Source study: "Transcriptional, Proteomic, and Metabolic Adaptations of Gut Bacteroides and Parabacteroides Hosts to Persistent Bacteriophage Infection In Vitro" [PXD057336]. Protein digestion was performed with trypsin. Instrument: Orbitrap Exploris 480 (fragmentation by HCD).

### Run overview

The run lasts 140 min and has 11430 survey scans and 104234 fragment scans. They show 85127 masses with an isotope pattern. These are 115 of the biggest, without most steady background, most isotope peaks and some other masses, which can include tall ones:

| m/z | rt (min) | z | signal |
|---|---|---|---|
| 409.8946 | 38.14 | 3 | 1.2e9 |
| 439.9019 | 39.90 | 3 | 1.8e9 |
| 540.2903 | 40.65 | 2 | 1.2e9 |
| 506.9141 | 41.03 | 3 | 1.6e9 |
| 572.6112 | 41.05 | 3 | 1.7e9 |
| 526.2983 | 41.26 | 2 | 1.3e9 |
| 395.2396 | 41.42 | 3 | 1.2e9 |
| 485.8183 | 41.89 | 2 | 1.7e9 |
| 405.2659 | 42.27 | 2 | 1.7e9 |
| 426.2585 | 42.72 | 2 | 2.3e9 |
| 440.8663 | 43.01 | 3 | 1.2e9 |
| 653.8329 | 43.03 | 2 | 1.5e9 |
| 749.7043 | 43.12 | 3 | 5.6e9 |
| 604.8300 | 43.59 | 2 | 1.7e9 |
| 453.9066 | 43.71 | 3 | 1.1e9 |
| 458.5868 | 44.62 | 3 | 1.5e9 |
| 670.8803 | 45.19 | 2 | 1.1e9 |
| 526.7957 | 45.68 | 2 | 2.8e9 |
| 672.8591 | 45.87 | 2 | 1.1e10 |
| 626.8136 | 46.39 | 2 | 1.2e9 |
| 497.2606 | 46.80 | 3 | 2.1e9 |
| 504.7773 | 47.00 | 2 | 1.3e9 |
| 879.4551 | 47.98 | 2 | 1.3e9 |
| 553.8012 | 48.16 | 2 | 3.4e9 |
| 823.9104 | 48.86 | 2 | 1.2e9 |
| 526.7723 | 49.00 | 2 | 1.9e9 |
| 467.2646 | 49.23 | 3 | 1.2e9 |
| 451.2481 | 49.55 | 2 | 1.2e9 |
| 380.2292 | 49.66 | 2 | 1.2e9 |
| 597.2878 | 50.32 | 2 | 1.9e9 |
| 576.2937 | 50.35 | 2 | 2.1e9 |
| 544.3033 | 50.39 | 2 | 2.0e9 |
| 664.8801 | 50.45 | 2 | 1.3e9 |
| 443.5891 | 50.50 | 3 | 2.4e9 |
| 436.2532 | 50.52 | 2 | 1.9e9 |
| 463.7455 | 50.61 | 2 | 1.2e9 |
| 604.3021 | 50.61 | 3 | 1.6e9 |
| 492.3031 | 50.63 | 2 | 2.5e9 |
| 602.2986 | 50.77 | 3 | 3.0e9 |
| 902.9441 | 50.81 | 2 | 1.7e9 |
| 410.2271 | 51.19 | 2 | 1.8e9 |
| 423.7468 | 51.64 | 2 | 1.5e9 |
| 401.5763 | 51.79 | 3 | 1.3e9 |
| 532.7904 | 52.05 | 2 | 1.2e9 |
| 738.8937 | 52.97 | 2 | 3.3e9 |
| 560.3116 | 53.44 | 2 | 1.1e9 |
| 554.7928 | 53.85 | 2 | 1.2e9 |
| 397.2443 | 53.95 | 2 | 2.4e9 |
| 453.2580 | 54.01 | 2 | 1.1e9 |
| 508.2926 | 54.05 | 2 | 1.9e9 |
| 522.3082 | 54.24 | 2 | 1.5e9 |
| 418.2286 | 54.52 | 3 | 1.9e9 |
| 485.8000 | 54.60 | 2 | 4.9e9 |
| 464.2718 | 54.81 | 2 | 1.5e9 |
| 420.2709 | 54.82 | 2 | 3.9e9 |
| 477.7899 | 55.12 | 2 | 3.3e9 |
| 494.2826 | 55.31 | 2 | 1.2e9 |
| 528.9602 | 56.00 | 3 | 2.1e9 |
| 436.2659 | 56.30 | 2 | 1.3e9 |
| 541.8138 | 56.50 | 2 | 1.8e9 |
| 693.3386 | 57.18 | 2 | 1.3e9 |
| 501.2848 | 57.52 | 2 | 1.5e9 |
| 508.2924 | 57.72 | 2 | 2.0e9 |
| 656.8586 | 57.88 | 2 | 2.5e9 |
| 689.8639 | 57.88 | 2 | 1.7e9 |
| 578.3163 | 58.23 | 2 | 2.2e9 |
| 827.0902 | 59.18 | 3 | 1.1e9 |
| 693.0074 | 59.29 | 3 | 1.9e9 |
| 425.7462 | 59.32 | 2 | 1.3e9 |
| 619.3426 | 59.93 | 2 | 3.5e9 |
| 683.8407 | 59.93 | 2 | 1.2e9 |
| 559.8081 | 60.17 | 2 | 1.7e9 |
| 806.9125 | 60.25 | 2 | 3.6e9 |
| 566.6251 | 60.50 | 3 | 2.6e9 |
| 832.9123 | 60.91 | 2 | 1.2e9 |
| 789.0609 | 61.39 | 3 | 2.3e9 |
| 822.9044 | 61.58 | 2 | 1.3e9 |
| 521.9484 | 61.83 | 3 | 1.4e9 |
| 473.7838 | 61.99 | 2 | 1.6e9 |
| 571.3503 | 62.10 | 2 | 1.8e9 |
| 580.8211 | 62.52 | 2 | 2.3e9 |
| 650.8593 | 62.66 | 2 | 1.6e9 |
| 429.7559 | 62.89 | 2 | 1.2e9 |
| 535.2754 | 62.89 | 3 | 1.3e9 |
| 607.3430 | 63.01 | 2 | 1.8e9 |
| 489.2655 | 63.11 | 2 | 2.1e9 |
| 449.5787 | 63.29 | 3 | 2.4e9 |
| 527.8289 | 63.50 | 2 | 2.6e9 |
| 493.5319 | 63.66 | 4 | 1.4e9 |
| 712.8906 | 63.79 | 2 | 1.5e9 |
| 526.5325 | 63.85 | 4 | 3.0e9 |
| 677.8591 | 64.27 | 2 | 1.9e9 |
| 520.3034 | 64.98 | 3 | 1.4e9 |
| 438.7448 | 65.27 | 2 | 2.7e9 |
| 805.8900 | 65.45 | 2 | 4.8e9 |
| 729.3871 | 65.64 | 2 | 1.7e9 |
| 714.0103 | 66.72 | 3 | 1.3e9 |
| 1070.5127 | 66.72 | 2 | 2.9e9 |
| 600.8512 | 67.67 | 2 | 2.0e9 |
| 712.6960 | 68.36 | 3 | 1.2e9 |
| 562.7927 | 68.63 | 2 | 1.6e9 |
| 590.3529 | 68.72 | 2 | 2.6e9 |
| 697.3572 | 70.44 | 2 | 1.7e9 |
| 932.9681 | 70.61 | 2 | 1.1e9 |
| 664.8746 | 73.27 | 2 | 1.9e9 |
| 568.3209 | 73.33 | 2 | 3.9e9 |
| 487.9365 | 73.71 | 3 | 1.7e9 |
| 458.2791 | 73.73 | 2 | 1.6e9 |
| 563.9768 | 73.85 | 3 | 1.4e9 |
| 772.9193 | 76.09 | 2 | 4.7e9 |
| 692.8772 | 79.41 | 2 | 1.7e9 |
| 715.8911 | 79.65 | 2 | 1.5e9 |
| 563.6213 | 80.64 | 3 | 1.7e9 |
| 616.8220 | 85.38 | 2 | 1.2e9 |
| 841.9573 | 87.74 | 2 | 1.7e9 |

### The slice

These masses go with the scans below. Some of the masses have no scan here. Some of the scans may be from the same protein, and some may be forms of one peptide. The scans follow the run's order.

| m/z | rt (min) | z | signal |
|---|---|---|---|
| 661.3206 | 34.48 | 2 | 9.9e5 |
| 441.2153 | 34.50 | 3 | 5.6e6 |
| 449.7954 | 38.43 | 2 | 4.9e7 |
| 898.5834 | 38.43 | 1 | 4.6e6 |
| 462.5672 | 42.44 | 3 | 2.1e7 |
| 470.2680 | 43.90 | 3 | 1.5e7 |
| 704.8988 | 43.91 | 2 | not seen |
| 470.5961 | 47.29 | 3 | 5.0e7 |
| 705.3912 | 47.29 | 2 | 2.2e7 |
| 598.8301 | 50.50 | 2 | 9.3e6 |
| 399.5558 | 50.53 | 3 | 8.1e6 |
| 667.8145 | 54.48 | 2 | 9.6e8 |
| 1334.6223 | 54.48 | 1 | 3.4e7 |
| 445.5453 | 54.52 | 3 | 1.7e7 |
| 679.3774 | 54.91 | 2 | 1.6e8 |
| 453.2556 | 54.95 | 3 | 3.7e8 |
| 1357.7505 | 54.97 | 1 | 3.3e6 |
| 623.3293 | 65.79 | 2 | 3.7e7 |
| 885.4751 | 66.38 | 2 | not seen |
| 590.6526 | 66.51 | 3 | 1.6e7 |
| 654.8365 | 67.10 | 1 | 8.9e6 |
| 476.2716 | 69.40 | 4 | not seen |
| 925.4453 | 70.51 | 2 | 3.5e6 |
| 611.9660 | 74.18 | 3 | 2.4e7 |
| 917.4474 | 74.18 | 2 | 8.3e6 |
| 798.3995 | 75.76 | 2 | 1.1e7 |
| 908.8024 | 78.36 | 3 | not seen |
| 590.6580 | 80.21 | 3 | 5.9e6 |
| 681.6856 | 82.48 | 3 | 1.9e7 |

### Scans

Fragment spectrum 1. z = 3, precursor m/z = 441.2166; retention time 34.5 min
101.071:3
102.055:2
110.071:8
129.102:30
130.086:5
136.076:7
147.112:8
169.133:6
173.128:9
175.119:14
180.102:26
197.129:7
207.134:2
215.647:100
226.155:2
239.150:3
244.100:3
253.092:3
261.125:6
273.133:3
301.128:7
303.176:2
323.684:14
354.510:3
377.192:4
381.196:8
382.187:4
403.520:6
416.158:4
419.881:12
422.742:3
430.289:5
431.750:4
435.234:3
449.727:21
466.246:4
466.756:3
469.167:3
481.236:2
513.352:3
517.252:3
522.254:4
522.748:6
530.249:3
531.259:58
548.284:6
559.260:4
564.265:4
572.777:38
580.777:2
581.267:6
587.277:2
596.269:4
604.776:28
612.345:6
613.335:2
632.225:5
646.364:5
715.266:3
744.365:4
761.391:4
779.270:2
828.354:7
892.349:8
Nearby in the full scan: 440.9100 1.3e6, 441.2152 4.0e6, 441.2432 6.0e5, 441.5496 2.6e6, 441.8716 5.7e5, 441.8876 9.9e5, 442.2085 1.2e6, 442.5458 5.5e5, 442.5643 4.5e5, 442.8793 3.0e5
Annotation: 175.119 y1 | 430.289 y3 | 215.647 y3++ | 646.364 y5 | 323.684 y5++ | 761.391 y6 | 381.196 y6++ | 449.727 y7++ | 531.259 y8++ | 354.510 y8+++ | 604.776 y9++ | 403.520 y9+++ | 261.125 b2 | 892.349 b7 | 207.134 y3-NH3++ | 744.365 y6-NH3 | 522.254 y8-H2O++ | 522.748 y8-NH3++ | 572.777 y9-CH4SO++ | 596.269 y9-NH3++ | 197.129 b2-CH4SO | 828.354 b7-CH4SO | 419.881 parent-CH4SO+++ | 253.092 internal-HD | 273.133 internal-YH-CO | 301.128 internal-YH | 416.158 internal-YHD | 469.167 internal-HDTD | 110.071 immonium H | 136.076 immonium Y
Assignment: IM(+15.99)YHDTDVRR
Certainty: almost certain, 99%
Also possible: none in contention
Protein: Cobalt import ATP-binding protein CbiO (cbiO, A0A6N2VBE8, Bacteroides intestinalis)

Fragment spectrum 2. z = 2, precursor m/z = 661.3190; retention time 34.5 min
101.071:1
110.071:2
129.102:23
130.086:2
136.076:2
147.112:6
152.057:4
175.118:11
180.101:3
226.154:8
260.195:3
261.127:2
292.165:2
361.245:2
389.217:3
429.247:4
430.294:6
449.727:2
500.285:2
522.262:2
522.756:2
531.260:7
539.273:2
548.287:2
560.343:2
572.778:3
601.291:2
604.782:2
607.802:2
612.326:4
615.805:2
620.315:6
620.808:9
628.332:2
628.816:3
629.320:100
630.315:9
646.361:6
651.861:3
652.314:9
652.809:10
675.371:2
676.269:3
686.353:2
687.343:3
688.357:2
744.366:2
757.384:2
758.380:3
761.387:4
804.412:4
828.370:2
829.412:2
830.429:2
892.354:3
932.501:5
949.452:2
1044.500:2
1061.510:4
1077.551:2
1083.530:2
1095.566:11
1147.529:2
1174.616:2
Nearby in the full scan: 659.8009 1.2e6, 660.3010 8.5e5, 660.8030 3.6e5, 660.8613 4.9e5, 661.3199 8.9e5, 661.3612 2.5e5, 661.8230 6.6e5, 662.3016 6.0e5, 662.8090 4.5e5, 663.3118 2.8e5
Same neutral mass as scan 1, in a different charge state and at about the same time. Recurring here: scan 1's b7, y1, y3, y5, y6, y7++, y8++ and y9++.
Annotation: 175.118 y1 | 430.294 y3 | 646.361 y5 | 761.387 y6 | 449.727 y7++ | 1061.510 y8 | 531.260 y8++ | 604.782 y9++ | 261.127 b2 | 676.269 b5 | 892.354 b7 | 1147.529 b9 | 744.366 y6-NH3 | 1044.500 y8-NH3 | 522.262 y8-H2O++ | 522.756 y8-NH3++ | 572.778 y9-CH4SO++ | 629.320 parent-CH4SO++ | 652.314 parent-H2O++ | 652.809 parent-NH3++ | 110.071 immonium H | 136.076 immonium Y
Assignment: IM(+15.99)YHDTDVRR
Certainty: almost certain, 99%
Also possible: none in contention
Protein: Cobalt import ATP-binding protein CbiO (cbiO, A0A6N2VBE8, Bacteroides intestinalis)

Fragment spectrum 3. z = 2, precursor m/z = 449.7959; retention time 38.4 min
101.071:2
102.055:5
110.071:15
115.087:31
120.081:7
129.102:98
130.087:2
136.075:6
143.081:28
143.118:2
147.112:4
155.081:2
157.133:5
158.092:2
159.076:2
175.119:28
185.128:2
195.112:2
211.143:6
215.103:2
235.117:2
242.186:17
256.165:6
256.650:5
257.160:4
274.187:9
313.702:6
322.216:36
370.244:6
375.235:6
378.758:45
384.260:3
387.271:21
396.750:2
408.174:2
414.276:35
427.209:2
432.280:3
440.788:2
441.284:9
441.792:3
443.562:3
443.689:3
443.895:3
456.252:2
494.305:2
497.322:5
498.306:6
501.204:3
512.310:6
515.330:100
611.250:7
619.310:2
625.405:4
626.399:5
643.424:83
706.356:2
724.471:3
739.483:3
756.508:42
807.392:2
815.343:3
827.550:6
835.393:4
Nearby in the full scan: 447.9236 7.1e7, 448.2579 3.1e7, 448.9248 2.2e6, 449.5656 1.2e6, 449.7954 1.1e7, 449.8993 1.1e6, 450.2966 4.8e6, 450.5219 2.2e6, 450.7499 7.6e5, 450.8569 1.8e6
Annotation: 175.119 y1 | 274.187 y2 | 387.271 y3 | 515.330 y4 | 643.424 y5 | 322.216 y5++ | 756.508 y6 | 378.758 y6++ | 827.550 y7 | 414.276 y7++ | 143.081 b2 | 256.165 b3 | 384.260 b4 | 625.405 b6 | 724.471 b7 | 158.092 y1-NH3 | 257.160 y2-NH3 | 370.244 y3-NH3 | 497.322 y4-H2O | 498.306 y4-NH3 | 626.399 y5-NH3 | 313.702 y5-NH3++ | 739.483 y6-NH3 | 494.305 b5-H2O | 115.087 a2 | 440.788 parent-H2O++ | 441.284 parent-NH3++ | 157.133 internal-AL-CO | 185.128 internal-AL | 242.186 internal-LK | 101.071 immonium Q
Assignment: AALKQIVR
Certainty: almost certain, 99%
Also possible: none in contention
Protein: Small ribosomal subunit protein uS14 (rpsN, A0A139L2T4, Bacteroides intestinalis)

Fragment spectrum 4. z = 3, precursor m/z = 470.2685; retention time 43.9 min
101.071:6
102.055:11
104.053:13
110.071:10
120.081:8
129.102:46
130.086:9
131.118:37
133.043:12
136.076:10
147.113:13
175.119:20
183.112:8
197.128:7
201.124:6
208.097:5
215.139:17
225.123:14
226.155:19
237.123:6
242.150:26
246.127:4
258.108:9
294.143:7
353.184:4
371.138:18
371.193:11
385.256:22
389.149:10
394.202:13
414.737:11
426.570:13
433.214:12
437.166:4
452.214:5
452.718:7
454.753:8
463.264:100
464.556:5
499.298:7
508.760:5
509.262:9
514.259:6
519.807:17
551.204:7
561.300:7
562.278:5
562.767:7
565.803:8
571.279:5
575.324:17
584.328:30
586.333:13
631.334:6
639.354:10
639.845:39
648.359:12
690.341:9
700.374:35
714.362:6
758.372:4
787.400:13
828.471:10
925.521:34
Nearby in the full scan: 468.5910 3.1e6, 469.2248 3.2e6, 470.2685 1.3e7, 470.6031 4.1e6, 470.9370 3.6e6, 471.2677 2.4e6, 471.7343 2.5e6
Annotation: 175.119 y1 | 385.256 y3 | 499.298 y4 | 586.333 y5 | 700.374 y6 | 828.471 y7 | 414.737 y7++ | 925.521 y8 | 463.264 y8++ | 519.807 y9++ | 584.328 y10++ | 648.359 y11++ | 242.150 b2 | 371.193 b3 | 561.300 b10++ | 454.753 y8-NH3++ | 575.324 y10-H2O++ | 639.354 y11-H2O++ | 639.845 y11-NH3++ | 225.123 b2-NH3 | 353.184 b3-H2O | 226.155 internal-PK | 258.108 internal-QE | 101.071 immonium Q | 102.055 immonium E
Assignment: LQELPKNSNPIR
Certainty: almost certain, 99%
Also possible: none in contention
Protein: Small ribosomal subunit protein uS14 (rpsN, A0A139L2T4, Bacteroides intestinalis)

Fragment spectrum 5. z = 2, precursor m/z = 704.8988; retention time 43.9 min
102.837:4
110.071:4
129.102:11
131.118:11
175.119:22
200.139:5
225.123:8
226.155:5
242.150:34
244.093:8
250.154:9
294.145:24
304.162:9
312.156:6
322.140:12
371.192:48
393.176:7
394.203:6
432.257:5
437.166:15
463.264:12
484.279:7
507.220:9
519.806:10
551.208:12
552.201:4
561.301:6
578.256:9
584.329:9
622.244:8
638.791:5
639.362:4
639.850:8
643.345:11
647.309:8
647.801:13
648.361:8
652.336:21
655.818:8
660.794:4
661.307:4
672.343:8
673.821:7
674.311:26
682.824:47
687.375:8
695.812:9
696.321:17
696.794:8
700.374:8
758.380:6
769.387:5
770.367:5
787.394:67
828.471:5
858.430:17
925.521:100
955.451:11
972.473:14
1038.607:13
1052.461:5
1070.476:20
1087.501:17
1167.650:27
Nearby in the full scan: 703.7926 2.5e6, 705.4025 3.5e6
The same neutral mass as scan 4, at another charge and at about the same time. Recurring here: scan 4's y1, y6, y7, y8, y8++, y9++, y10++ and y11++.
Annotation: 175.119 y1 | 700.374 y6 | 828.471 y7 | 925.521 y8 | 463.264 y8++ | 1038.607 y9 | 519.806 y9++ | 1167.650 y10 | 584.329 y10++ | 648.361 y11++ | 242.150 b2 | 371.192 b3 | 484.279 b4 | 561.301 b10++ | 639.850 y11-NH3++ | 225.123 b2-NH3
Assignment: LQELPKNSNPIR
Certainty: almost certain, 99%
Also possible: none in contention
Protein: Small ribosomal subunit protein uS14 (rpsN, A0A139L2T4, Bacteroides intestinalis)

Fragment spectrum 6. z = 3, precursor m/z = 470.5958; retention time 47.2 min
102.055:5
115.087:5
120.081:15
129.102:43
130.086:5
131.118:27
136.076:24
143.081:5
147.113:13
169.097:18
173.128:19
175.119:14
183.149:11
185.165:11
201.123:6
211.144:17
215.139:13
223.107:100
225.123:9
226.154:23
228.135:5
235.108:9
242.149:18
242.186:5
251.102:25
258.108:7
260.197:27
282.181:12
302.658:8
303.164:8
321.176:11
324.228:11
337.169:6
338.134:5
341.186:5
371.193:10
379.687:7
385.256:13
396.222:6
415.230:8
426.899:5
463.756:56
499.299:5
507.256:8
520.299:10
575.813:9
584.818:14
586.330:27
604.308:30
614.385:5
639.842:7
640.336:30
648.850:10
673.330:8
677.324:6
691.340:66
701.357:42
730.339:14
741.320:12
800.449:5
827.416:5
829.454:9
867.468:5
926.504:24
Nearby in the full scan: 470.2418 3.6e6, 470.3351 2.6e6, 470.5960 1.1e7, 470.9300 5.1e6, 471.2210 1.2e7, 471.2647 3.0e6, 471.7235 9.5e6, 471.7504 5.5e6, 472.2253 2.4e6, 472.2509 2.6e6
Relative to scan 4, this peptide measures about 0.98 Da heavier. Recurring here: that scan's b2, b3, y1, y3, y4 and y5. Moved by the same mass, divided by the ion's charge: scan 4's y6 to 701.357, y7 to 829.454, y7++ to 415.230, y8 to 926.504, y8++ to 463.756.
Annotation: 175.119 y1 | 385.256 y3 | 499.299 y4 | 586.330 y5 | 701.357 y6 | 829.454 y7 | 415.230 y7++ | 926.504 y8 | 463.756 y8++ | 520.299 y9++ | 584.818 y10++ | 648.850 y11++ | 242.149 b2 | 371.193 b3 | 575.813 y10-H2O++ | 639.842 y11-H2O++ | 640.336 y11-NH3++ | 225.123 b2-NH3 | 102.055 immonium E
Assignment: LQELPKN(+0.98)SNPIR
Certainty: almost certain, 99%
Also possible: none in contention
Protein: Small ribosomal subunit protein uS14 (rpsN, A0A139L2T4, Bacteroides intestinalis)

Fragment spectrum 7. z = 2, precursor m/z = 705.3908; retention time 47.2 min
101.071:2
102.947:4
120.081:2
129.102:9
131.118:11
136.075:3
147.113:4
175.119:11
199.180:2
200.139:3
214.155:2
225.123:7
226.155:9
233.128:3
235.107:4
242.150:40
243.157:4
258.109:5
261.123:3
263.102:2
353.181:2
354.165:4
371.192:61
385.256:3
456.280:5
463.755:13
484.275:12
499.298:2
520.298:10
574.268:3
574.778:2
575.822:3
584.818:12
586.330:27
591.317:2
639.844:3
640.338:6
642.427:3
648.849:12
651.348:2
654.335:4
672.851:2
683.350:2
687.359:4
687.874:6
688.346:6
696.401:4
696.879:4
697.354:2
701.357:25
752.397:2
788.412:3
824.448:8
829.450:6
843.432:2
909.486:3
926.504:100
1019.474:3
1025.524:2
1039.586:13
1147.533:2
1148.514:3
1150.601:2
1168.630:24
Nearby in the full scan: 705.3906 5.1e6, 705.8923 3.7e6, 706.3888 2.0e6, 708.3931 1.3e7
Same neutral mass as scan 6, in a different charge state and at about the same time. The peaks in common include that scan's y5, y6, y7, y8, y8++, y9++, y10++ and y11++.
Annotation: 175.119 y1 | 385.256 y3 | 499.298 y4 | 586.330 y5 | 701.357 y6 | 829.450 y7 | 926.504 y8 | 463.755 y8++ | 1039.586 y9 | 520.298 y9++ | 1168.630 y10 | 584.818 y10++ | 648.849 y11++ | 242.150 b2 | 371.192 b3 | 484.275 b4 | 824.448 b7 | 1025.524 b9 | 683.350 y6-H2O | 909.486 y8-NH3 | 639.844 y11-H2O++ | 640.338 y11-NH3++ | 225.123 b2-NH3 | 353.181 b3-H2O | 354.165 b3-NH3 | 214.155 a2 | 456.280 a4 | 696.879 parent-NH3++ | 226.155 internal-PK | 258.109 internal-QE | 101.071 immonium Q
Assignment: LQELPKN(+0.98)SNPIR
Certainty: almost certain, 99%
Also possible: none in contention
Protein: Small ribosomal subunit protein uS14 (rpsN, A0A139L2T4, Bacteroides intestinalis)

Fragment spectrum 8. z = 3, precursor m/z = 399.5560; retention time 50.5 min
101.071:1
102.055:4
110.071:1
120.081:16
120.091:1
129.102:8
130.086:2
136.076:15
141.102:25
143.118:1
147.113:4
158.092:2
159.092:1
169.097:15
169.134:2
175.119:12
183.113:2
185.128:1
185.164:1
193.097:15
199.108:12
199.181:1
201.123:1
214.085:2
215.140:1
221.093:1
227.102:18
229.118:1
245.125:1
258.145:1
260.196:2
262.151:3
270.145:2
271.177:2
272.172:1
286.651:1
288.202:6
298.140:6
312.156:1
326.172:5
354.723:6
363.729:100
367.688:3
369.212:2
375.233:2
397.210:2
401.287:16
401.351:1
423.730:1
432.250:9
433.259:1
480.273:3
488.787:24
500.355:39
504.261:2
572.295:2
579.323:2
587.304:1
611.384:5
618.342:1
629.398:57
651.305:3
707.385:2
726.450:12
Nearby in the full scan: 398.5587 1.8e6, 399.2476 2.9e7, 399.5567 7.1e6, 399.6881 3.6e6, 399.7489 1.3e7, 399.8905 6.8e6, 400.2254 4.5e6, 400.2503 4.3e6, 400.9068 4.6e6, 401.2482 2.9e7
Annotation: 175.119 y1 | 262.151 y2 | 375.233 y3 | 432.250 y4 | 579.323 y5 | 707.385 y6 | 488.787 y8++ | 221.093 b2 | 618.342 b5 | 158.092 y1-NH3 | 245.125 y2-NH3 | 423.730 y7-NH3++ | 480.273 y8-NH3++ | 193.097 a2 | 258.145 internal-GIS | 433.259 internal-YIR | 101.071 immonium Q | 120.081 immonium F | 136.076 immonium Y
Assignment: GYIRQFGISR
Certainty: almost certain, 99%
Also possible: none in contention
Protein: Small ribosomal subunit protein uS14 (rpsN, A0A139L2T4, Bacteroides intestinalis)
Probable co-eluting peptide: APEVILR [z=2] - 169.097 b2 | 288.202 y2 | 298.140 b3 | 397.210 b4 | 401.287 y3 | 500.355 y4 | 629.398 y5 | 726.450 y6

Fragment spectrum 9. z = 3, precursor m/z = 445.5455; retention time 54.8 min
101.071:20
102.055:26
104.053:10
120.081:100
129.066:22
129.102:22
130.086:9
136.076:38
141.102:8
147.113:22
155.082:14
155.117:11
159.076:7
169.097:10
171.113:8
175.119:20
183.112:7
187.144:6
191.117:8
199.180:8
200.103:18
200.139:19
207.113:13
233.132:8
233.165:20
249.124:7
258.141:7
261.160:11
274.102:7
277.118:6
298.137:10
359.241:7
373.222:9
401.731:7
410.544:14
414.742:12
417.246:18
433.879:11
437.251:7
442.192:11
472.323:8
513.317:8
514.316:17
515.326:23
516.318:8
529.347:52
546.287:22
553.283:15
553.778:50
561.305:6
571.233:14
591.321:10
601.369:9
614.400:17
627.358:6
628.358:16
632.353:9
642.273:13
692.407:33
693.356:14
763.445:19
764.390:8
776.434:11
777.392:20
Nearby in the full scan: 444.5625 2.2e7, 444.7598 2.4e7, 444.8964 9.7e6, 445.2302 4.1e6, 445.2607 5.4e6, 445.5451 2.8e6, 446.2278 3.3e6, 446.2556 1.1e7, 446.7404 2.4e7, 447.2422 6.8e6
Annotation: 147.113 y1 | 417.246 y4 | 546.287 y5 | 693.356 y6 | 764.390 y7 | 159.076 b2 | 274.102 b3 | 442.192 b5 | 571.233 b6 | 642.273 b7 | 129.102 y1-H2O | 130.086 y1-NH3 | 258.141 y2-NH3 | 298.137 internal-PAE | 101.071 immonium Q | 102.055 immonium E | 120.081 immonium F
Assignment: TGDPAEAFEAAQK
Certainty: almost certain, 99%
Also possible: none in contention
Protein: Small ribosomal subunit protein uS14 (rpsN, A0A139L2T4, Bacteroides intestinalis)

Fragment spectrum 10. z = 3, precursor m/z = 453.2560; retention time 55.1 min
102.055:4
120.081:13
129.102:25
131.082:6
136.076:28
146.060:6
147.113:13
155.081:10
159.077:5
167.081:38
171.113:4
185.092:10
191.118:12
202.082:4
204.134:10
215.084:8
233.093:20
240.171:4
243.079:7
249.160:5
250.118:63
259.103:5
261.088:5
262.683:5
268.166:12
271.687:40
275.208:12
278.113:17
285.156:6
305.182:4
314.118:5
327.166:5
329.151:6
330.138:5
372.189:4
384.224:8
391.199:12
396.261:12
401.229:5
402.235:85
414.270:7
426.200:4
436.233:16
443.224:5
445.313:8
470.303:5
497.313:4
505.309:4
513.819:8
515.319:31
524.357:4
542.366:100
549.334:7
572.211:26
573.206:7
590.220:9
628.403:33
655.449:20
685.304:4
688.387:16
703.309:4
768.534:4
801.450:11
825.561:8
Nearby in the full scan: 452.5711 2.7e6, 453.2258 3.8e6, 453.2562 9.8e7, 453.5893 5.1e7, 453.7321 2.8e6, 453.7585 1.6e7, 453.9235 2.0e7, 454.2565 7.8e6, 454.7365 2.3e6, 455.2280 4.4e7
Annotation: 147.113 y1 | 275.208 y2 | 445.313 y4 | 542.366 y5 | 271.687 y5++ | 655.449 y6 | 768.534 y7 | 825.561 y8 | 470.303 y9++ | 513.819 y10++ | 549.334 y11++ | 261.088 b2 | 590.220 b6 | 703.309 b7 | 129.102 y1-H2O | 505.309 y10-NH3++ | 243.079 b2-H2O | 314.118 b3-H2O | 572.211 b6-H2O | 685.304 b7-H2O | 102.055 a1 | 233.093 a2 | 259.103 internal-SNG | 268.166 internal-IPG | 285.156 internal-NGL | 330.138 internal-ASNG | 372.189 internal-SNGL | 396.261 internal-PGIK
Assignment: EMASNGLIPGIKK
Certainty: almost certain, 99%
Also possible: none in contention
Protein: Small ribosomal subunit protein uS14 (rpsN, A0A139L2T4, Bacteroides intestinalis)
Probable co-eluting peptide: NYLIPTGK [z=2] - 204.134 y2 | 278.113 b2 | 305.182 y3 | 391.199 b3 | 402.235 y4 | 515.319 y5 | 628.403 y6

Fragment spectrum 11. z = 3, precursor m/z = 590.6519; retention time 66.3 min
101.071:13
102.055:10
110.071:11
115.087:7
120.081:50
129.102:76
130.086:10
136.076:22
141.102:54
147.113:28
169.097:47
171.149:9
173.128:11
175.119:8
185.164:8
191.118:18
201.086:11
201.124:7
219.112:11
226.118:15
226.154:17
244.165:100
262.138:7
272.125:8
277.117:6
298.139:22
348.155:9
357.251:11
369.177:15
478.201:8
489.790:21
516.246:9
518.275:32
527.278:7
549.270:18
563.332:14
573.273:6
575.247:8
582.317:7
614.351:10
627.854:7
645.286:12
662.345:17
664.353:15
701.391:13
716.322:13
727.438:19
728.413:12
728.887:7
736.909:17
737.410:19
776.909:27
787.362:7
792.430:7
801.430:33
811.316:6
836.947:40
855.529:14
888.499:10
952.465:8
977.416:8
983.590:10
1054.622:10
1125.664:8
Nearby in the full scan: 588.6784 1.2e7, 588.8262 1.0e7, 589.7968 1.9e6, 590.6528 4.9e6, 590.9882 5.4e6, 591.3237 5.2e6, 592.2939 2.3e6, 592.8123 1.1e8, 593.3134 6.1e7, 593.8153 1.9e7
Annotation: 147.113 y1 | 244.165 y2 | 357.251 y3 | 614.351 y5 | 727.438 y6 | 855.529 y7 | 983.590 y8 | 1054.622 y9 | 1125.664 y10 | 563.332 y10++ | 627.854 y11++ | 701.391 y12++ | 736.909 y13++ | 801.430 y14++ | 836.947 y15++ | 169.097 b2 | 298.139 b3 | 369.177 b4 | 516.246 b5 | 645.286 b6 | 716.322 b7 | 787.362 b8 | 129.102 y1-H2O | 130.086 y1-NH3 | 226.154 y2-H2O | 792.430 y14-H2O++ | 141.102 a2 | 191.118 internal-AF-CO | 201.086 internal-AE | 219.112 internal-AF | 272.125 internal-AEA | 277.117 internal-FE | 348.155 internal-EAF | 101.071 immonium Q | 102.055 immonium E | 120.081 immonium F | 737.410 y13++ M+1
Assignment: PAEAFEAAQKLQELPK
Certainty: almost certain, 99%
Also possible: none in contention
Protein: Small ribosomal subunit protein uS14 (rpsN, A0A139L2T4, Bacteroides intestinalis)

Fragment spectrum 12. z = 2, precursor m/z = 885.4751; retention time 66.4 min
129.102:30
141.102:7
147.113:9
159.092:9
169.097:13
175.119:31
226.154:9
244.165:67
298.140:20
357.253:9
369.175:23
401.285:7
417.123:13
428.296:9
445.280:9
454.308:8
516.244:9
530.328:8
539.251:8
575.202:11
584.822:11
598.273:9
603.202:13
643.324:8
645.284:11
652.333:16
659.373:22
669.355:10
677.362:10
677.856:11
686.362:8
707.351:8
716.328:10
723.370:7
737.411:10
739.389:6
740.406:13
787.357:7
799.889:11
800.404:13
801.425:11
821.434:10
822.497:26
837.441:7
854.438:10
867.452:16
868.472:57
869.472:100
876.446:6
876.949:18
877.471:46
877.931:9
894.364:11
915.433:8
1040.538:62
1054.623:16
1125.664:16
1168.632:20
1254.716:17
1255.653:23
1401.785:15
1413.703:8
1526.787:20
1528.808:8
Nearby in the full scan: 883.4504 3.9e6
The same neutral mass as scan 11, at another charge and at about the same time. The peaks in common include that scan's b7, b8, y1, y2, y3, y9, y10 and y14++.
Annotation: 147.113 y1 | 244.165 y2 | 357.253 y3 | 1054.623 y9 | 1125.664 y10 | 1254.716 y11 | 1401.785 y12 | 801.425 y14++ | 169.097 b2 | 298.140 b3 | 369.175 b4 | 516.244 b5 | 645.284 b6 | 716.328 b7 | 787.357 b8 | 915.433 b9 | 1413.703 b13 | 707.351 b13++ | 1526.787 b14 | 129.102 y1-H2O | 226.154 y2-H2O | 141.102 a2 | 876.949 parent-NH3++
Assignment: PAEAFEAAQKLQELPK
Certainty: almost certain, 99%
Also possible: none in contention
Protein: Small ribosomal subunit protein uS14 (rpsN, A0A139L2T4, Bacteroides intestinalis)

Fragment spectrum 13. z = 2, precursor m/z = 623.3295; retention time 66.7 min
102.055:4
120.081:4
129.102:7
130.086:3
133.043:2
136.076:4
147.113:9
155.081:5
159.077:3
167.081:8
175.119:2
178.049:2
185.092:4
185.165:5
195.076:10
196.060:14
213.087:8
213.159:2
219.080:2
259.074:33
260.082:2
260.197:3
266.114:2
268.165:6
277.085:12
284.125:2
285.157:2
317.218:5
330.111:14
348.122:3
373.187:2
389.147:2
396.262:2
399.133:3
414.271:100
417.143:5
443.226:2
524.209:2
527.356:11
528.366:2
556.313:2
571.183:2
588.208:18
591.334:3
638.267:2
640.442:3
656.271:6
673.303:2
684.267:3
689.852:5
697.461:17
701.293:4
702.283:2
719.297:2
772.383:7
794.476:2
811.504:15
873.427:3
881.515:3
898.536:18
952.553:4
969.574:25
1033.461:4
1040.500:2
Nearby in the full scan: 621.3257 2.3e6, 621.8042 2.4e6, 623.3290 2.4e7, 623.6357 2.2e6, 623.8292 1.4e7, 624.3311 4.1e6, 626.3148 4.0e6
Annotation: 147.113 y1 | 260.197 y2 | 317.218 y3 | 414.271 y4 | 527.356 y5 | 640.442 y6 | 697.461 y7 | 811.504 y8 | 898.536 y9 | 969.574 y10 | 277.085 b2 | 348.122 b3 | 719.297 b7 | 129.102 y1-H2O | 130.086 y1-NH3 | 396.262 y4-H2O | 794.476 y8-NH3 | 881.515 y9-NH3 | 952.553 y10-NH3 | 213.087 b2-CH4SO | 259.074 b2-H2O | 284.125 b3-CH4SO | 330.111 b3-H2O | 417.143 b4-H2O | 588.208 b6-H2O | 701.293 b7-H2O | 702.283 b7-NH3 | 102.055 a1 | 591.334 parent-CH4SO++ | 155.081 internal-PG | 159.077 internal-AS | 219.080 internal-M(+15.99)A | 268.165 internal-IPG | 285.157 internal-NGL
Assignment: EM(+15.99)ASNGLIPGIK
Certainty: almost certain, 99%
Also possible: none in contention
Protein: Small ribosomal subunit protein uS14 (rpsN, A0A139L2T4, Bacteroides intestinalis)

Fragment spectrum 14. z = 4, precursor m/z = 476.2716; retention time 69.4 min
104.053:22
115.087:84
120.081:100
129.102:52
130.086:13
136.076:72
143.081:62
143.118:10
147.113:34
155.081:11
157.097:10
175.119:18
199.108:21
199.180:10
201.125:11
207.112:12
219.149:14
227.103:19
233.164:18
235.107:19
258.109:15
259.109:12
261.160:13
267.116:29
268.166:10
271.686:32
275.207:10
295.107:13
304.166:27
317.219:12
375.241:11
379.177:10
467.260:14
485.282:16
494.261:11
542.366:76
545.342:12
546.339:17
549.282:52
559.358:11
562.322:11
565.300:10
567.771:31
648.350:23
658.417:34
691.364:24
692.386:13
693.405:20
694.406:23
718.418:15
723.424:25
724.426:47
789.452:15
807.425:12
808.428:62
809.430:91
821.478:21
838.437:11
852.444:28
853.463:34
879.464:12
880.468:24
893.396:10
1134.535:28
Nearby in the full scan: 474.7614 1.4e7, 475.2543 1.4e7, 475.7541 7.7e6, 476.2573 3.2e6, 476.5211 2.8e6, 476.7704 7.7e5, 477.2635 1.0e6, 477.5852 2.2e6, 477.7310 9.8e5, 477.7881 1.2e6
Relative to scan 10, the neutral mass is about 544.31 Da heavier. The peaks in common include that scan's y1, y2, y5 and y5++. Shifted by that mass: that scan's b6 to 1134.535 (b10 here).
Annotation: 147.113 y1 | 275.207 y2 | 542.366 y5 | 271.686 y5++ | 1134.535 b10 | 567.771 b10++ | 129.102 y1-H2O | 130.086 y1-NH3 | 268.166 internal-IPG | 104.053 immonium M | 120.081 immonium F
Assignment: IQFREMASNGLIPGIKK
Certainty: highly likely, 90%
Also possible: none in contention
Protein: Small ribosomal subunit protein uS14 (rpsN, A0A139L2T4, Bacteroides intestinalis)

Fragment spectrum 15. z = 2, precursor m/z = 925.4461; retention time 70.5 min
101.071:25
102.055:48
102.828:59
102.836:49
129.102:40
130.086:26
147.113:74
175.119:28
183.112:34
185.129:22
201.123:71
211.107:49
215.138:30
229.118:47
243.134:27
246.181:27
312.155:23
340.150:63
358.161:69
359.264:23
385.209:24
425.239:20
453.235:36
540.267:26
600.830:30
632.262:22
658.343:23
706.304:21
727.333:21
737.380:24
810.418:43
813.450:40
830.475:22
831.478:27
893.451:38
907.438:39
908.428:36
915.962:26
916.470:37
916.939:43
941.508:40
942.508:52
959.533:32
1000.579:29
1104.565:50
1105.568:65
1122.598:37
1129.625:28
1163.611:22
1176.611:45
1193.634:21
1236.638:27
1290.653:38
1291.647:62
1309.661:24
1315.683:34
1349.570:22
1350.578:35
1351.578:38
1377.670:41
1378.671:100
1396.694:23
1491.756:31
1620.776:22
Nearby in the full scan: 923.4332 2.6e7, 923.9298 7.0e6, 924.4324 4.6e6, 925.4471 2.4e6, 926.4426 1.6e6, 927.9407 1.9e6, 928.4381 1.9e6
Annotation: 147.113 y1 | 1163.611 y11 | 129.102 y1-H2O | 130.086 y1-NH3 | 916.939 parent-NH3++
Assignment: YGDDHVIAGYIPSAM(+15.99)PK
Certainty: about even, 60%
Also possible: anything else - about even, 40%
Protein: Putative epimerase/dehydratase (BILFYP9_02996, A0A6N2W0I7, Bacteroides intestinalis), if the peptide is right

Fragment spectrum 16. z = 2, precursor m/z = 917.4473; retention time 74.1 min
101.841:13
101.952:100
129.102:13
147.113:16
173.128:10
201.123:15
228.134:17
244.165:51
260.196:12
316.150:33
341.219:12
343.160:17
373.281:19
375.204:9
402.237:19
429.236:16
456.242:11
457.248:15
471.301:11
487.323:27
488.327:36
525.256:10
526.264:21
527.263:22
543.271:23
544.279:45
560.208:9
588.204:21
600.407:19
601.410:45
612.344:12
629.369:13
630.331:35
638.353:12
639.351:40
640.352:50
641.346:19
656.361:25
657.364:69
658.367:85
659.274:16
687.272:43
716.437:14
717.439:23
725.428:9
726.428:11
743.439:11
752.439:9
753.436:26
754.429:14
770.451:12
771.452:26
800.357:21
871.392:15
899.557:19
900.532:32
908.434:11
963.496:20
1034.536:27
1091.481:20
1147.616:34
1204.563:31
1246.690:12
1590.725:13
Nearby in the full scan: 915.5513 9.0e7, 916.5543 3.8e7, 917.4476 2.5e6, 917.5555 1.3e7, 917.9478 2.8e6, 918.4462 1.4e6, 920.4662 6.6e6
Annotation: 147.113 y1 | 244.165 y2 | 375.204 y3 | 630.331 y6 | 963.496 y9 | 1034.536 y10 | 1147.616 y11 | 1246.690 y12 | 588.204 b5 | 687.272 b6 | 800.357 b7 | 871.392 b8 | 1091.481 b10 | 1204.563 b11 | 1590.725 b15 | 129.102 y1-H2O | 560.208 a5 | 659.274 a6 | 908.434 parent-H2O++ | 341.219 internal-VIAG
Assignment: YGDDHVIAGYIPSAMPK
Certainty: almost certain, 99%
Also possible: none in contention
Protein: Putative epimerase/dehydratase (BILFYP9_02996, A0A6N2W0I7, Bacteroides intestinalis)

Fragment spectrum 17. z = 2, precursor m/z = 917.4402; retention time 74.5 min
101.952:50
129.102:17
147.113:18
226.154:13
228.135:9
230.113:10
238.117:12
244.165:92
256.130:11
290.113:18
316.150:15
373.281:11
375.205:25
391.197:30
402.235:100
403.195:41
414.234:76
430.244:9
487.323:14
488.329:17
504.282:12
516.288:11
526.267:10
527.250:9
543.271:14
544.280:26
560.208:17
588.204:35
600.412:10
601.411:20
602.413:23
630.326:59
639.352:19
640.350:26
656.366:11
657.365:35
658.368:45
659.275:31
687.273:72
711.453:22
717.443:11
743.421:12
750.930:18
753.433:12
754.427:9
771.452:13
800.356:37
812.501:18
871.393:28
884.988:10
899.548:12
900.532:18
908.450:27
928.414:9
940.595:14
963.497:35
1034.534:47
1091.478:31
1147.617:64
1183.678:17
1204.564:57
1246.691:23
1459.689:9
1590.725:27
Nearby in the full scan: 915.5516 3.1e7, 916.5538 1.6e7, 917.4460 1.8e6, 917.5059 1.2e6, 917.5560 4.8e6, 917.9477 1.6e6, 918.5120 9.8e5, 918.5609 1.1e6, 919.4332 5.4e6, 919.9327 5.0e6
Same precursor as scan 16 and at about the same time. Recurring here: scan 16's y1, y2, y3, y6, y9, y10, y11 and y12.
Annotation: 147.113 y1 | 244.165 y2 | 375.205 y3 | 630.326 y6 | 963.497 y9 | 1034.534 y10 | 1147.617 y11 | 1246.691 y12 | 588.204 b5 | 687.273 b6 | 800.356 b7 | 871.393 b8 | 928.414 b9 | 1091.478 b10 | 1204.564 b11 | 1459.689 b14 | 1590.725 b15 | 129.102 y1-H2O | 226.154 y2-H2O | 560.208 a5 | 659.275 a6 | 238.117 internal-PSA-H2O | 256.130 internal-PSA
Assignment: YGDDHVIAGYIPSAMPK
Certainty: highly likely, 90%
Also possible: none in contention
Protein: Putative epimerase/dehydratase (BILFYP9_02996, A0A6N2W0I7, Bacteroides intestinalis)

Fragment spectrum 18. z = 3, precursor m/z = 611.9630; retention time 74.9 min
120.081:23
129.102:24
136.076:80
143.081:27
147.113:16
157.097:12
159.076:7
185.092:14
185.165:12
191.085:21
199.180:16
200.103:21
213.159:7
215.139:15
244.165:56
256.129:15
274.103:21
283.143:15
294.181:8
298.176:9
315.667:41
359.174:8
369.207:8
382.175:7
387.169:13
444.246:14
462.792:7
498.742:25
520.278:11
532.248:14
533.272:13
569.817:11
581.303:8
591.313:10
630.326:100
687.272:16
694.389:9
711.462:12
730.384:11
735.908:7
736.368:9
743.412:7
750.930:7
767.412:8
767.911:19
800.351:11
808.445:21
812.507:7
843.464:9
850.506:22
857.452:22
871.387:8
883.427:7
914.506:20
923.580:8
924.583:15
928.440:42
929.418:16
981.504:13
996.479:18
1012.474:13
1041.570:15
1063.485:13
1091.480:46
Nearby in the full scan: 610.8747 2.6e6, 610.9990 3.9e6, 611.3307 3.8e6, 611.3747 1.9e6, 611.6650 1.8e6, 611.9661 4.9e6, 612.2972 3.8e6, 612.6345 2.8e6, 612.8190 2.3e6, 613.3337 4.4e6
The same neutral mass as scan 17, at another charge and at about the same time. Recurring here: scan 17's b6, b7, b8, b10, y1, y2 and y6.
Annotation: 147.113 y1 | 244.165 y2 | 533.272 y5 | 630.326 y6 | 315.667 y6++ | 743.412 y7 | 687.272 b6 | 800.351 b7 | 871.387 b8 | 1091.480 b10 | 129.102 y1-H2O | 1063.485 a10 | 256.129 internal-PSA | 298.176 internal-IPS | 387.169 internal-PSAM | 136.076 immonium Y
Assignment: YGDDHVIAGYIPSAMPK
Certainty: highly likely, 90%
Also possible: none in contention
Protein: Putative epimerase/dehydratase (BILFYP9_02996, A0A6N2W0I7, Bacteroides intestinalis)

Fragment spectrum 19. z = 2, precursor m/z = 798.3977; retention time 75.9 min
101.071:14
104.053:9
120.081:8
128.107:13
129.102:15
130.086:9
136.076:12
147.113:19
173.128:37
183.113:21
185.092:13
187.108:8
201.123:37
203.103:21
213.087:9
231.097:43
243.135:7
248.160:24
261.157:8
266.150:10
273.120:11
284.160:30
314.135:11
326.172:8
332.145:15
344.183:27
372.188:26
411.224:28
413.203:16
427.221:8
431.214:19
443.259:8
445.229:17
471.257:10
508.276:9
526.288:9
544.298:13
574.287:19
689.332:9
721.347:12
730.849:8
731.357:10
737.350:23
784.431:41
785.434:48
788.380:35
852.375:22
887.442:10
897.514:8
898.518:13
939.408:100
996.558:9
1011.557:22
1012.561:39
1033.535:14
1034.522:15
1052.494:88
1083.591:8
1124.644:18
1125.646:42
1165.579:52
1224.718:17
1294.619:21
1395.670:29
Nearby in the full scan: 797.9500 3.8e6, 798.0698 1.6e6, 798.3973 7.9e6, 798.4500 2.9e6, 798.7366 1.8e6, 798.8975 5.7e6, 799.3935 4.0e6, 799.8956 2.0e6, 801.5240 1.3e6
Annotation: 147.113 y1 | 248.160 y2 | 411.224 y3 | 574.287 y4 | 737.350 y5 | 852.375 y6 | 939.408 y7 | 1052.494 y8 | 1165.579 y9 | 1294.619 y10 | 1395.670 y11 | 201.123 b2 | 431.214 b4 | 544.298 b5 | 129.102 y1-H2O | 130.086 y1-NH3 | 689.332 y11-H2O++ | 183.113 b2-H2O | 284.160 b3-H2O | 413.203 b4-H2O | 526.288 b5-H2O | 173.128 a2 | 185.092 internal-TT-H2O | 203.103 internal-TT | 213.087 internal-TE-H2O | 231.097 internal-TE | 243.135 internal-EL | 314.135 internal-TTE-H2O | 326.172 internal-TEL-H2O | 332.145 internal-TTE | 344.183 internal-TEL | 445.229 internal-TTEL | 136.076 immonium Y
Assignment: VTTELLSDYYYTK
Certainty: almost certain, 99%
Also possible: none in contention
Protein: Putative epimerase/dehydratase (BILFYP9_02996, A0A6N2W0I7, Bacteroides intestinalis)
Probable co-eluting peptide: VSGQVINLPVVEGQR [z=2] - 187.108 b2 | 372.188 b4 | 471.257 b5 | 784.431 y7 | 897.514 y8 | 1011.557 y9 | 1124.644 y10

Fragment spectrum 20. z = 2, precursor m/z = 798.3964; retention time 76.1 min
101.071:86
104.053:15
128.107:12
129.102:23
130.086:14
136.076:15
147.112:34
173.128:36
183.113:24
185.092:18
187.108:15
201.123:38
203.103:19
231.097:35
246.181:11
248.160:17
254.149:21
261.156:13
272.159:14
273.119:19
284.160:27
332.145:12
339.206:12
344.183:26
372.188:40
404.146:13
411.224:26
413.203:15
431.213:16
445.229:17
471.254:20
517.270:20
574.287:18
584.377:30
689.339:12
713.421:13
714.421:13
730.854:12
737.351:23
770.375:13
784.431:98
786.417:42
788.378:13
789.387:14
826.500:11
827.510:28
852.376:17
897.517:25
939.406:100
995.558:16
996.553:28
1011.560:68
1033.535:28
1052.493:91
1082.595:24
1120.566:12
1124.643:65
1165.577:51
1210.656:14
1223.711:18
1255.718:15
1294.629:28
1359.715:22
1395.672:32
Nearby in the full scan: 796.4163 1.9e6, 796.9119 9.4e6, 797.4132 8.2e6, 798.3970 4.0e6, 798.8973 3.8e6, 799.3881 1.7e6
The same precursor as scan 19 and at about the same time. Recurring here: that scan's y4, y5, y6, y7, y8, y9, y10 and y11.
Annotation: 147.112 y1 | 248.160 y2 | 411.224 y3 | 574.287 y4 | 737.351 y5 | 852.376 y6 | 939.406 y7 | 1052.493 y8 | 1165.577 y9 | 1294.629 y10 | 1395.672 y11 | 201.123 b2 | 431.213 b4 | 129.102 y1-H2O | 130.086 y1-NH3 | 689.339 y11-H2O++ | 183.113 b2-H2O | 284.160 b3-H2O | 413.203 b4-H2O | 173.128 a2 | 789.387 parent-H2O++ | 332.145 internal-TTE | 344.183 internal-TEL | 445.229 internal-TTEL | 136.076 immonium Y
Assignment: VTTELLSDYYYTK
Certainty: almost certain, 99%
Also possible: none in contention
Protein: Putative epimerase/dehydratase (BILFYP9_02996, A0A6N2W0I7, Bacteroides intestinalis)
Probable co-eluting peptide: VSGQVINLPVVEGQR [z=2] - 187.108 b2 | 372.188 b4 | 471.254 b5 | 784.431 y7 | 897.517 y8 | 1011.560 y9 | 1124.643 y10 | 1223.711 y11

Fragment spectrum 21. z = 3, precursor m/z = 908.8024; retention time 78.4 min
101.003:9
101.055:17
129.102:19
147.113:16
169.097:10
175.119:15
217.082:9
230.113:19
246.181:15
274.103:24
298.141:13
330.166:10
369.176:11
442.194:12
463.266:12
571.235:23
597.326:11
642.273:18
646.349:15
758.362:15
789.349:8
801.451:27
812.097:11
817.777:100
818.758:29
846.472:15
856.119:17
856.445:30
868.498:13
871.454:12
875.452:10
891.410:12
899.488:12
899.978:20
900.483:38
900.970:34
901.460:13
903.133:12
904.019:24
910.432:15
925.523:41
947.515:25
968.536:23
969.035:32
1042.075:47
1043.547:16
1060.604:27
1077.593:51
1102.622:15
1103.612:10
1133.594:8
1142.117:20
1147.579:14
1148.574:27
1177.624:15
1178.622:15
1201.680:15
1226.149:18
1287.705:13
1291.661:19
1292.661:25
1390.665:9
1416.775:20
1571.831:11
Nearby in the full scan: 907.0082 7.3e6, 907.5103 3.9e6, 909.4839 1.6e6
Relative to scan 4, the neutral mass is about 1315.60 Da heavier. The peaks in common include that scan's y1, y8 and y8++. Shifted by that mass, divided by the ion's charge: that scan's y9++ to 1177.624 (y21++ here).
Annotation: 175.119 y1 | 925.523 y8 | 463.266 y8++ | 868.498 y15++ | 904.019 y16++ | 968.536 y17++ | 1042.075 y18++ | 1077.593 y19++ | 1142.117 y20++ | 1177.624 y21++ | 1226.149 y22++ | 817.777 y22+++ | 856.119 y23+++ | 274.103 b3 | 442.194 b5 | 571.235 b6 | 642.273 b7 | 789.349 b8 | 1133.594 y20-NH3++ | 903.133 parent-NH3+++ | 298.141 internal-PAE | 369.176 internal-PAEA | 969.035 y17++ M+1
Assignment: TGDPAEAFEAAQKLQELPKNSNPIR
Certainty: highly likely, 90%
Also possible: none in contention
Protein: Small ribosomal subunit protein uS14 (rpsN, A0A139L2T4, Bacteroides intestinalis)

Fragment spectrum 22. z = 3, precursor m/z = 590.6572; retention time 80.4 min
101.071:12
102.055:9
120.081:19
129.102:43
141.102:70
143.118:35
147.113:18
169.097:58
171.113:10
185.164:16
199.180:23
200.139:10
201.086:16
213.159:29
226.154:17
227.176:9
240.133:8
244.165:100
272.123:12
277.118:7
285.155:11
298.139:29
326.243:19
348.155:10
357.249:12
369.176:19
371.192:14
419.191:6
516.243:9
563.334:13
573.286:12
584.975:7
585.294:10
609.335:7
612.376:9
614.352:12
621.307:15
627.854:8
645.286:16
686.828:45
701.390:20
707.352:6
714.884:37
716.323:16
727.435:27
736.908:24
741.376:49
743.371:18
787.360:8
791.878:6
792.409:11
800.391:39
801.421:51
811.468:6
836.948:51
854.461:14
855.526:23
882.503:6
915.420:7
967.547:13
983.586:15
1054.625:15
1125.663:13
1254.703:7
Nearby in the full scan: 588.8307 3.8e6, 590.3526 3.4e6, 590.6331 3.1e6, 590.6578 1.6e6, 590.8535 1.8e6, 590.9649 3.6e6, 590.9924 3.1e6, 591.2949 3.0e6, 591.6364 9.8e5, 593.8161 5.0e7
Same neutral mass as scan 12, in a different charge state, but 14 min later. Shared peaks include that scan's b13++, y1, y2, y3, y9, y10, y11 and y14++.
Annotation: 147.113 y1 | 244.165 y2 | 357.249 y3 | 614.352 y5 | 727.435 y6 | 855.526 y7 | 983.586 y8 | 1054.625 y9 | 1125.663 y10 | 563.334 y10++ | 1254.703 y11 | 627.854 y11++ | 701.390 y12++ | 736.908 y13++ | 801.421 y14++ | 836.948 y15++ | 169.097 b2 | 298.139 b3 | 369.176 b4 | 516.243 b5 | 645.286 b6 | 716.323 b7 | 787.360 b8 | 915.420 b9 | 707.352 b13++ | 129.102 y1-H2O | 226.154 y2-H2O | 141.102 a2 | 584.975 parent-NH3+++ | 201.086 internal-AE | 272.123 internal-AEA | 277.118 internal-FE | 348.155 internal-EAF | 371.192 internal-LQE | 419.191 internal-AEAF | 101.071 immonium Q | 102.055 immonium E | 120.081 immonium F
Assignment: PAEAFEAAQKLQELPK
Certainty: highly likely, 90%
Also possible: none in contention
Protein: Small ribosomal subunit protein uS14 (rpsN, A0A139L2T4, Bacteroides intestinalis)

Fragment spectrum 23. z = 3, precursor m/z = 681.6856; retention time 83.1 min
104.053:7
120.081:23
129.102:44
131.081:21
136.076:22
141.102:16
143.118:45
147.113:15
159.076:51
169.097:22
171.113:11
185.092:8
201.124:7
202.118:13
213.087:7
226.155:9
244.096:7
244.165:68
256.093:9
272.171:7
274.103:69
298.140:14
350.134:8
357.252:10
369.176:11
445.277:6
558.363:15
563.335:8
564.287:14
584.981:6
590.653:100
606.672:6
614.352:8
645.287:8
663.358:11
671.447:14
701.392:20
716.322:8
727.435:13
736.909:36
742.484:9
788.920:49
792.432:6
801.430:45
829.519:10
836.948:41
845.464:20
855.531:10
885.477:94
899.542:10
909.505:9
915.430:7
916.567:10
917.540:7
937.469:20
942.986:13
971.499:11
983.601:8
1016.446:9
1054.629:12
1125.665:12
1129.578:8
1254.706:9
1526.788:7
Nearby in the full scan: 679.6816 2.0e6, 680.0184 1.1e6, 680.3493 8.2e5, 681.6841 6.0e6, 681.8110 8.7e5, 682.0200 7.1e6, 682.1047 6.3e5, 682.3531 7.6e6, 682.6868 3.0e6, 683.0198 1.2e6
Against scan 22, the neutral mass is about 273.09 Da heavier. Shared peaks include that scan's y9, y10, y10++, y11, y12++, y13++, y14++ and y15++.
Annotation: 147.113 y1 | 244.165 y2 | 357.252 y3 | 614.352 y5 | 727.435 y6 | 855.531 y7 | 1054.629 y9 | 1125.665 y10 | 563.335 y10++ | 1254.706 y11 | 701.392 y12++ | 736.909 y13++ | 801.430 y14++ | 836.948 y15++ | 885.477 y16++ | 590.653 y16+++ | 942.986 y17++ | 971.499 y18++ | 159.076 b2 | 274.103 b3 | 129.102 y1-H2O | 226.155 y2-H2O | 792.432 y14-H2O++ | 256.093 b3-H2O | 131.081 a2 | 141.102 internal-PA-CO | 169.097 internal-PA | 185.092 internal-DP-CO | 213.087 internal-DP | 298.140 internal-PAE | 369.176 internal-PAEA | 645.287 internal-PAEAFE | 120.081 immonium F
Assignment: TGDPAEAFEAAQKLQELPK
Certainty: almost certain, 99%
Also possible: none in contention
Protein: Small ribosomal subunit protein uS14 (rpsN, A0A139L2T4, Bacteroides intestinalis)

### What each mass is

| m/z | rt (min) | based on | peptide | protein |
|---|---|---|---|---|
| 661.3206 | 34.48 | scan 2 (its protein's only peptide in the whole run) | IM(+15.99)YHDTDVRR | cbiO (rests on one peptide) |
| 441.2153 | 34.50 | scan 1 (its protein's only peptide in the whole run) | IM(+15.99)YHDTDVRR | cbiO (rests on one peptide) |
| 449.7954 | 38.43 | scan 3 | AALKQIVR | rpsN |
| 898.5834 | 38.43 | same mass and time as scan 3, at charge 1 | AALKQIVR | rpsN |
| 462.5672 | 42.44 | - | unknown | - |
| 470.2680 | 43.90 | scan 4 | LQELPKNSNPIR | rpsN |
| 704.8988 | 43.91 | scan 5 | LQELPKNSNPIR | rpsN |
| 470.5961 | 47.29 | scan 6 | LQELPKN(+0.98)SNPIR | rpsN |
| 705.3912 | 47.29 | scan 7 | LQELPKN(+0.98)SNPIR | rpsN |
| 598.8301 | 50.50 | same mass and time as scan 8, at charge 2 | GYIRQFGISR | rpsN |
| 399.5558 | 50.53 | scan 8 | GYIRQFGISR | rpsN |
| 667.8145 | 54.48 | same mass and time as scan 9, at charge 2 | TGDPAEAFEAAQK | rpsN |
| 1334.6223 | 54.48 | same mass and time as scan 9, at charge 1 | TGDPAEAFEAAQK | rpsN |
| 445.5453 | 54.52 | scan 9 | TGDPAEAFEAAQK | rpsN |
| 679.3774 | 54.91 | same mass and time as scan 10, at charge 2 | EMASNGLIPGIKK | rpsN |
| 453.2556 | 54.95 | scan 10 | EMASNGLIPGIKK | rpsN |
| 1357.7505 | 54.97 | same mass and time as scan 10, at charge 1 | EMASNGLIPGIKK | rpsN |
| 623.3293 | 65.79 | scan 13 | EM(+15.99)ASNGLIPGIK | rpsN |
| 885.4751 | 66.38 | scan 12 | PAEAFEAAQKLQELPK | rpsN |
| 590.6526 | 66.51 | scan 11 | PAEAFEAAQKLQELPK | rpsN |
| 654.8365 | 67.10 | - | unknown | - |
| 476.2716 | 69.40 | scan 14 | IQFREMASNGLIPGIKK | rpsN |
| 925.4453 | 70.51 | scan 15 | YGDDHVIAGYIPSAM(+15.99)PK (uncertain) | Putative epimerase/dehydratase (A0A6N2W0I7), if the peptide is right |
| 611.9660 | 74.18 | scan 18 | YGDDHVIAGYIPSAMPK | Putative epimerase/dehydratase (A0A6N2W0I7) |
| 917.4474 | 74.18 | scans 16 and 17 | YGDDHVIAGYIPSAMPK | Putative epimerase/dehydratase (A0A6N2W0I7) |
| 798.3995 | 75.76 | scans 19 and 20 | VTTELLSDYYYTK | Putative epimerase/dehydratase (A0A6N2W0I7) |
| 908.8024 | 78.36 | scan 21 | TGDPAEAFEAAQKLQELPKNSNPIR | rpsN |
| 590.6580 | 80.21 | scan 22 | PAEAFEAAQKLQELPK | rpsN |
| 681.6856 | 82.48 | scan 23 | TGDPAEAFEAAQKLQELPK | rpsN |

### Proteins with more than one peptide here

- Scans 3, 4, 5, 6, 7, 8, 9, 10, 11, 12, 13, 14, 21, 22 and 23: 10 peptides of Small ribosomal subunit protein uS14 (rpsN, A0A139L2T4, Bacteroides intestinalis). These scans cover residues 25-57 and 70-96 of its 99 residues.
- Scans 16, 17, 18, 19 and 20: 2 peptides of Putative epimerase/dehydratase (BILFYP9_02996, A0A6N2W0I7, Bacteroides intestinalis). These scans cover residues 25-41 and 148-160 of its 318 residues. Scan 15 may belong here too.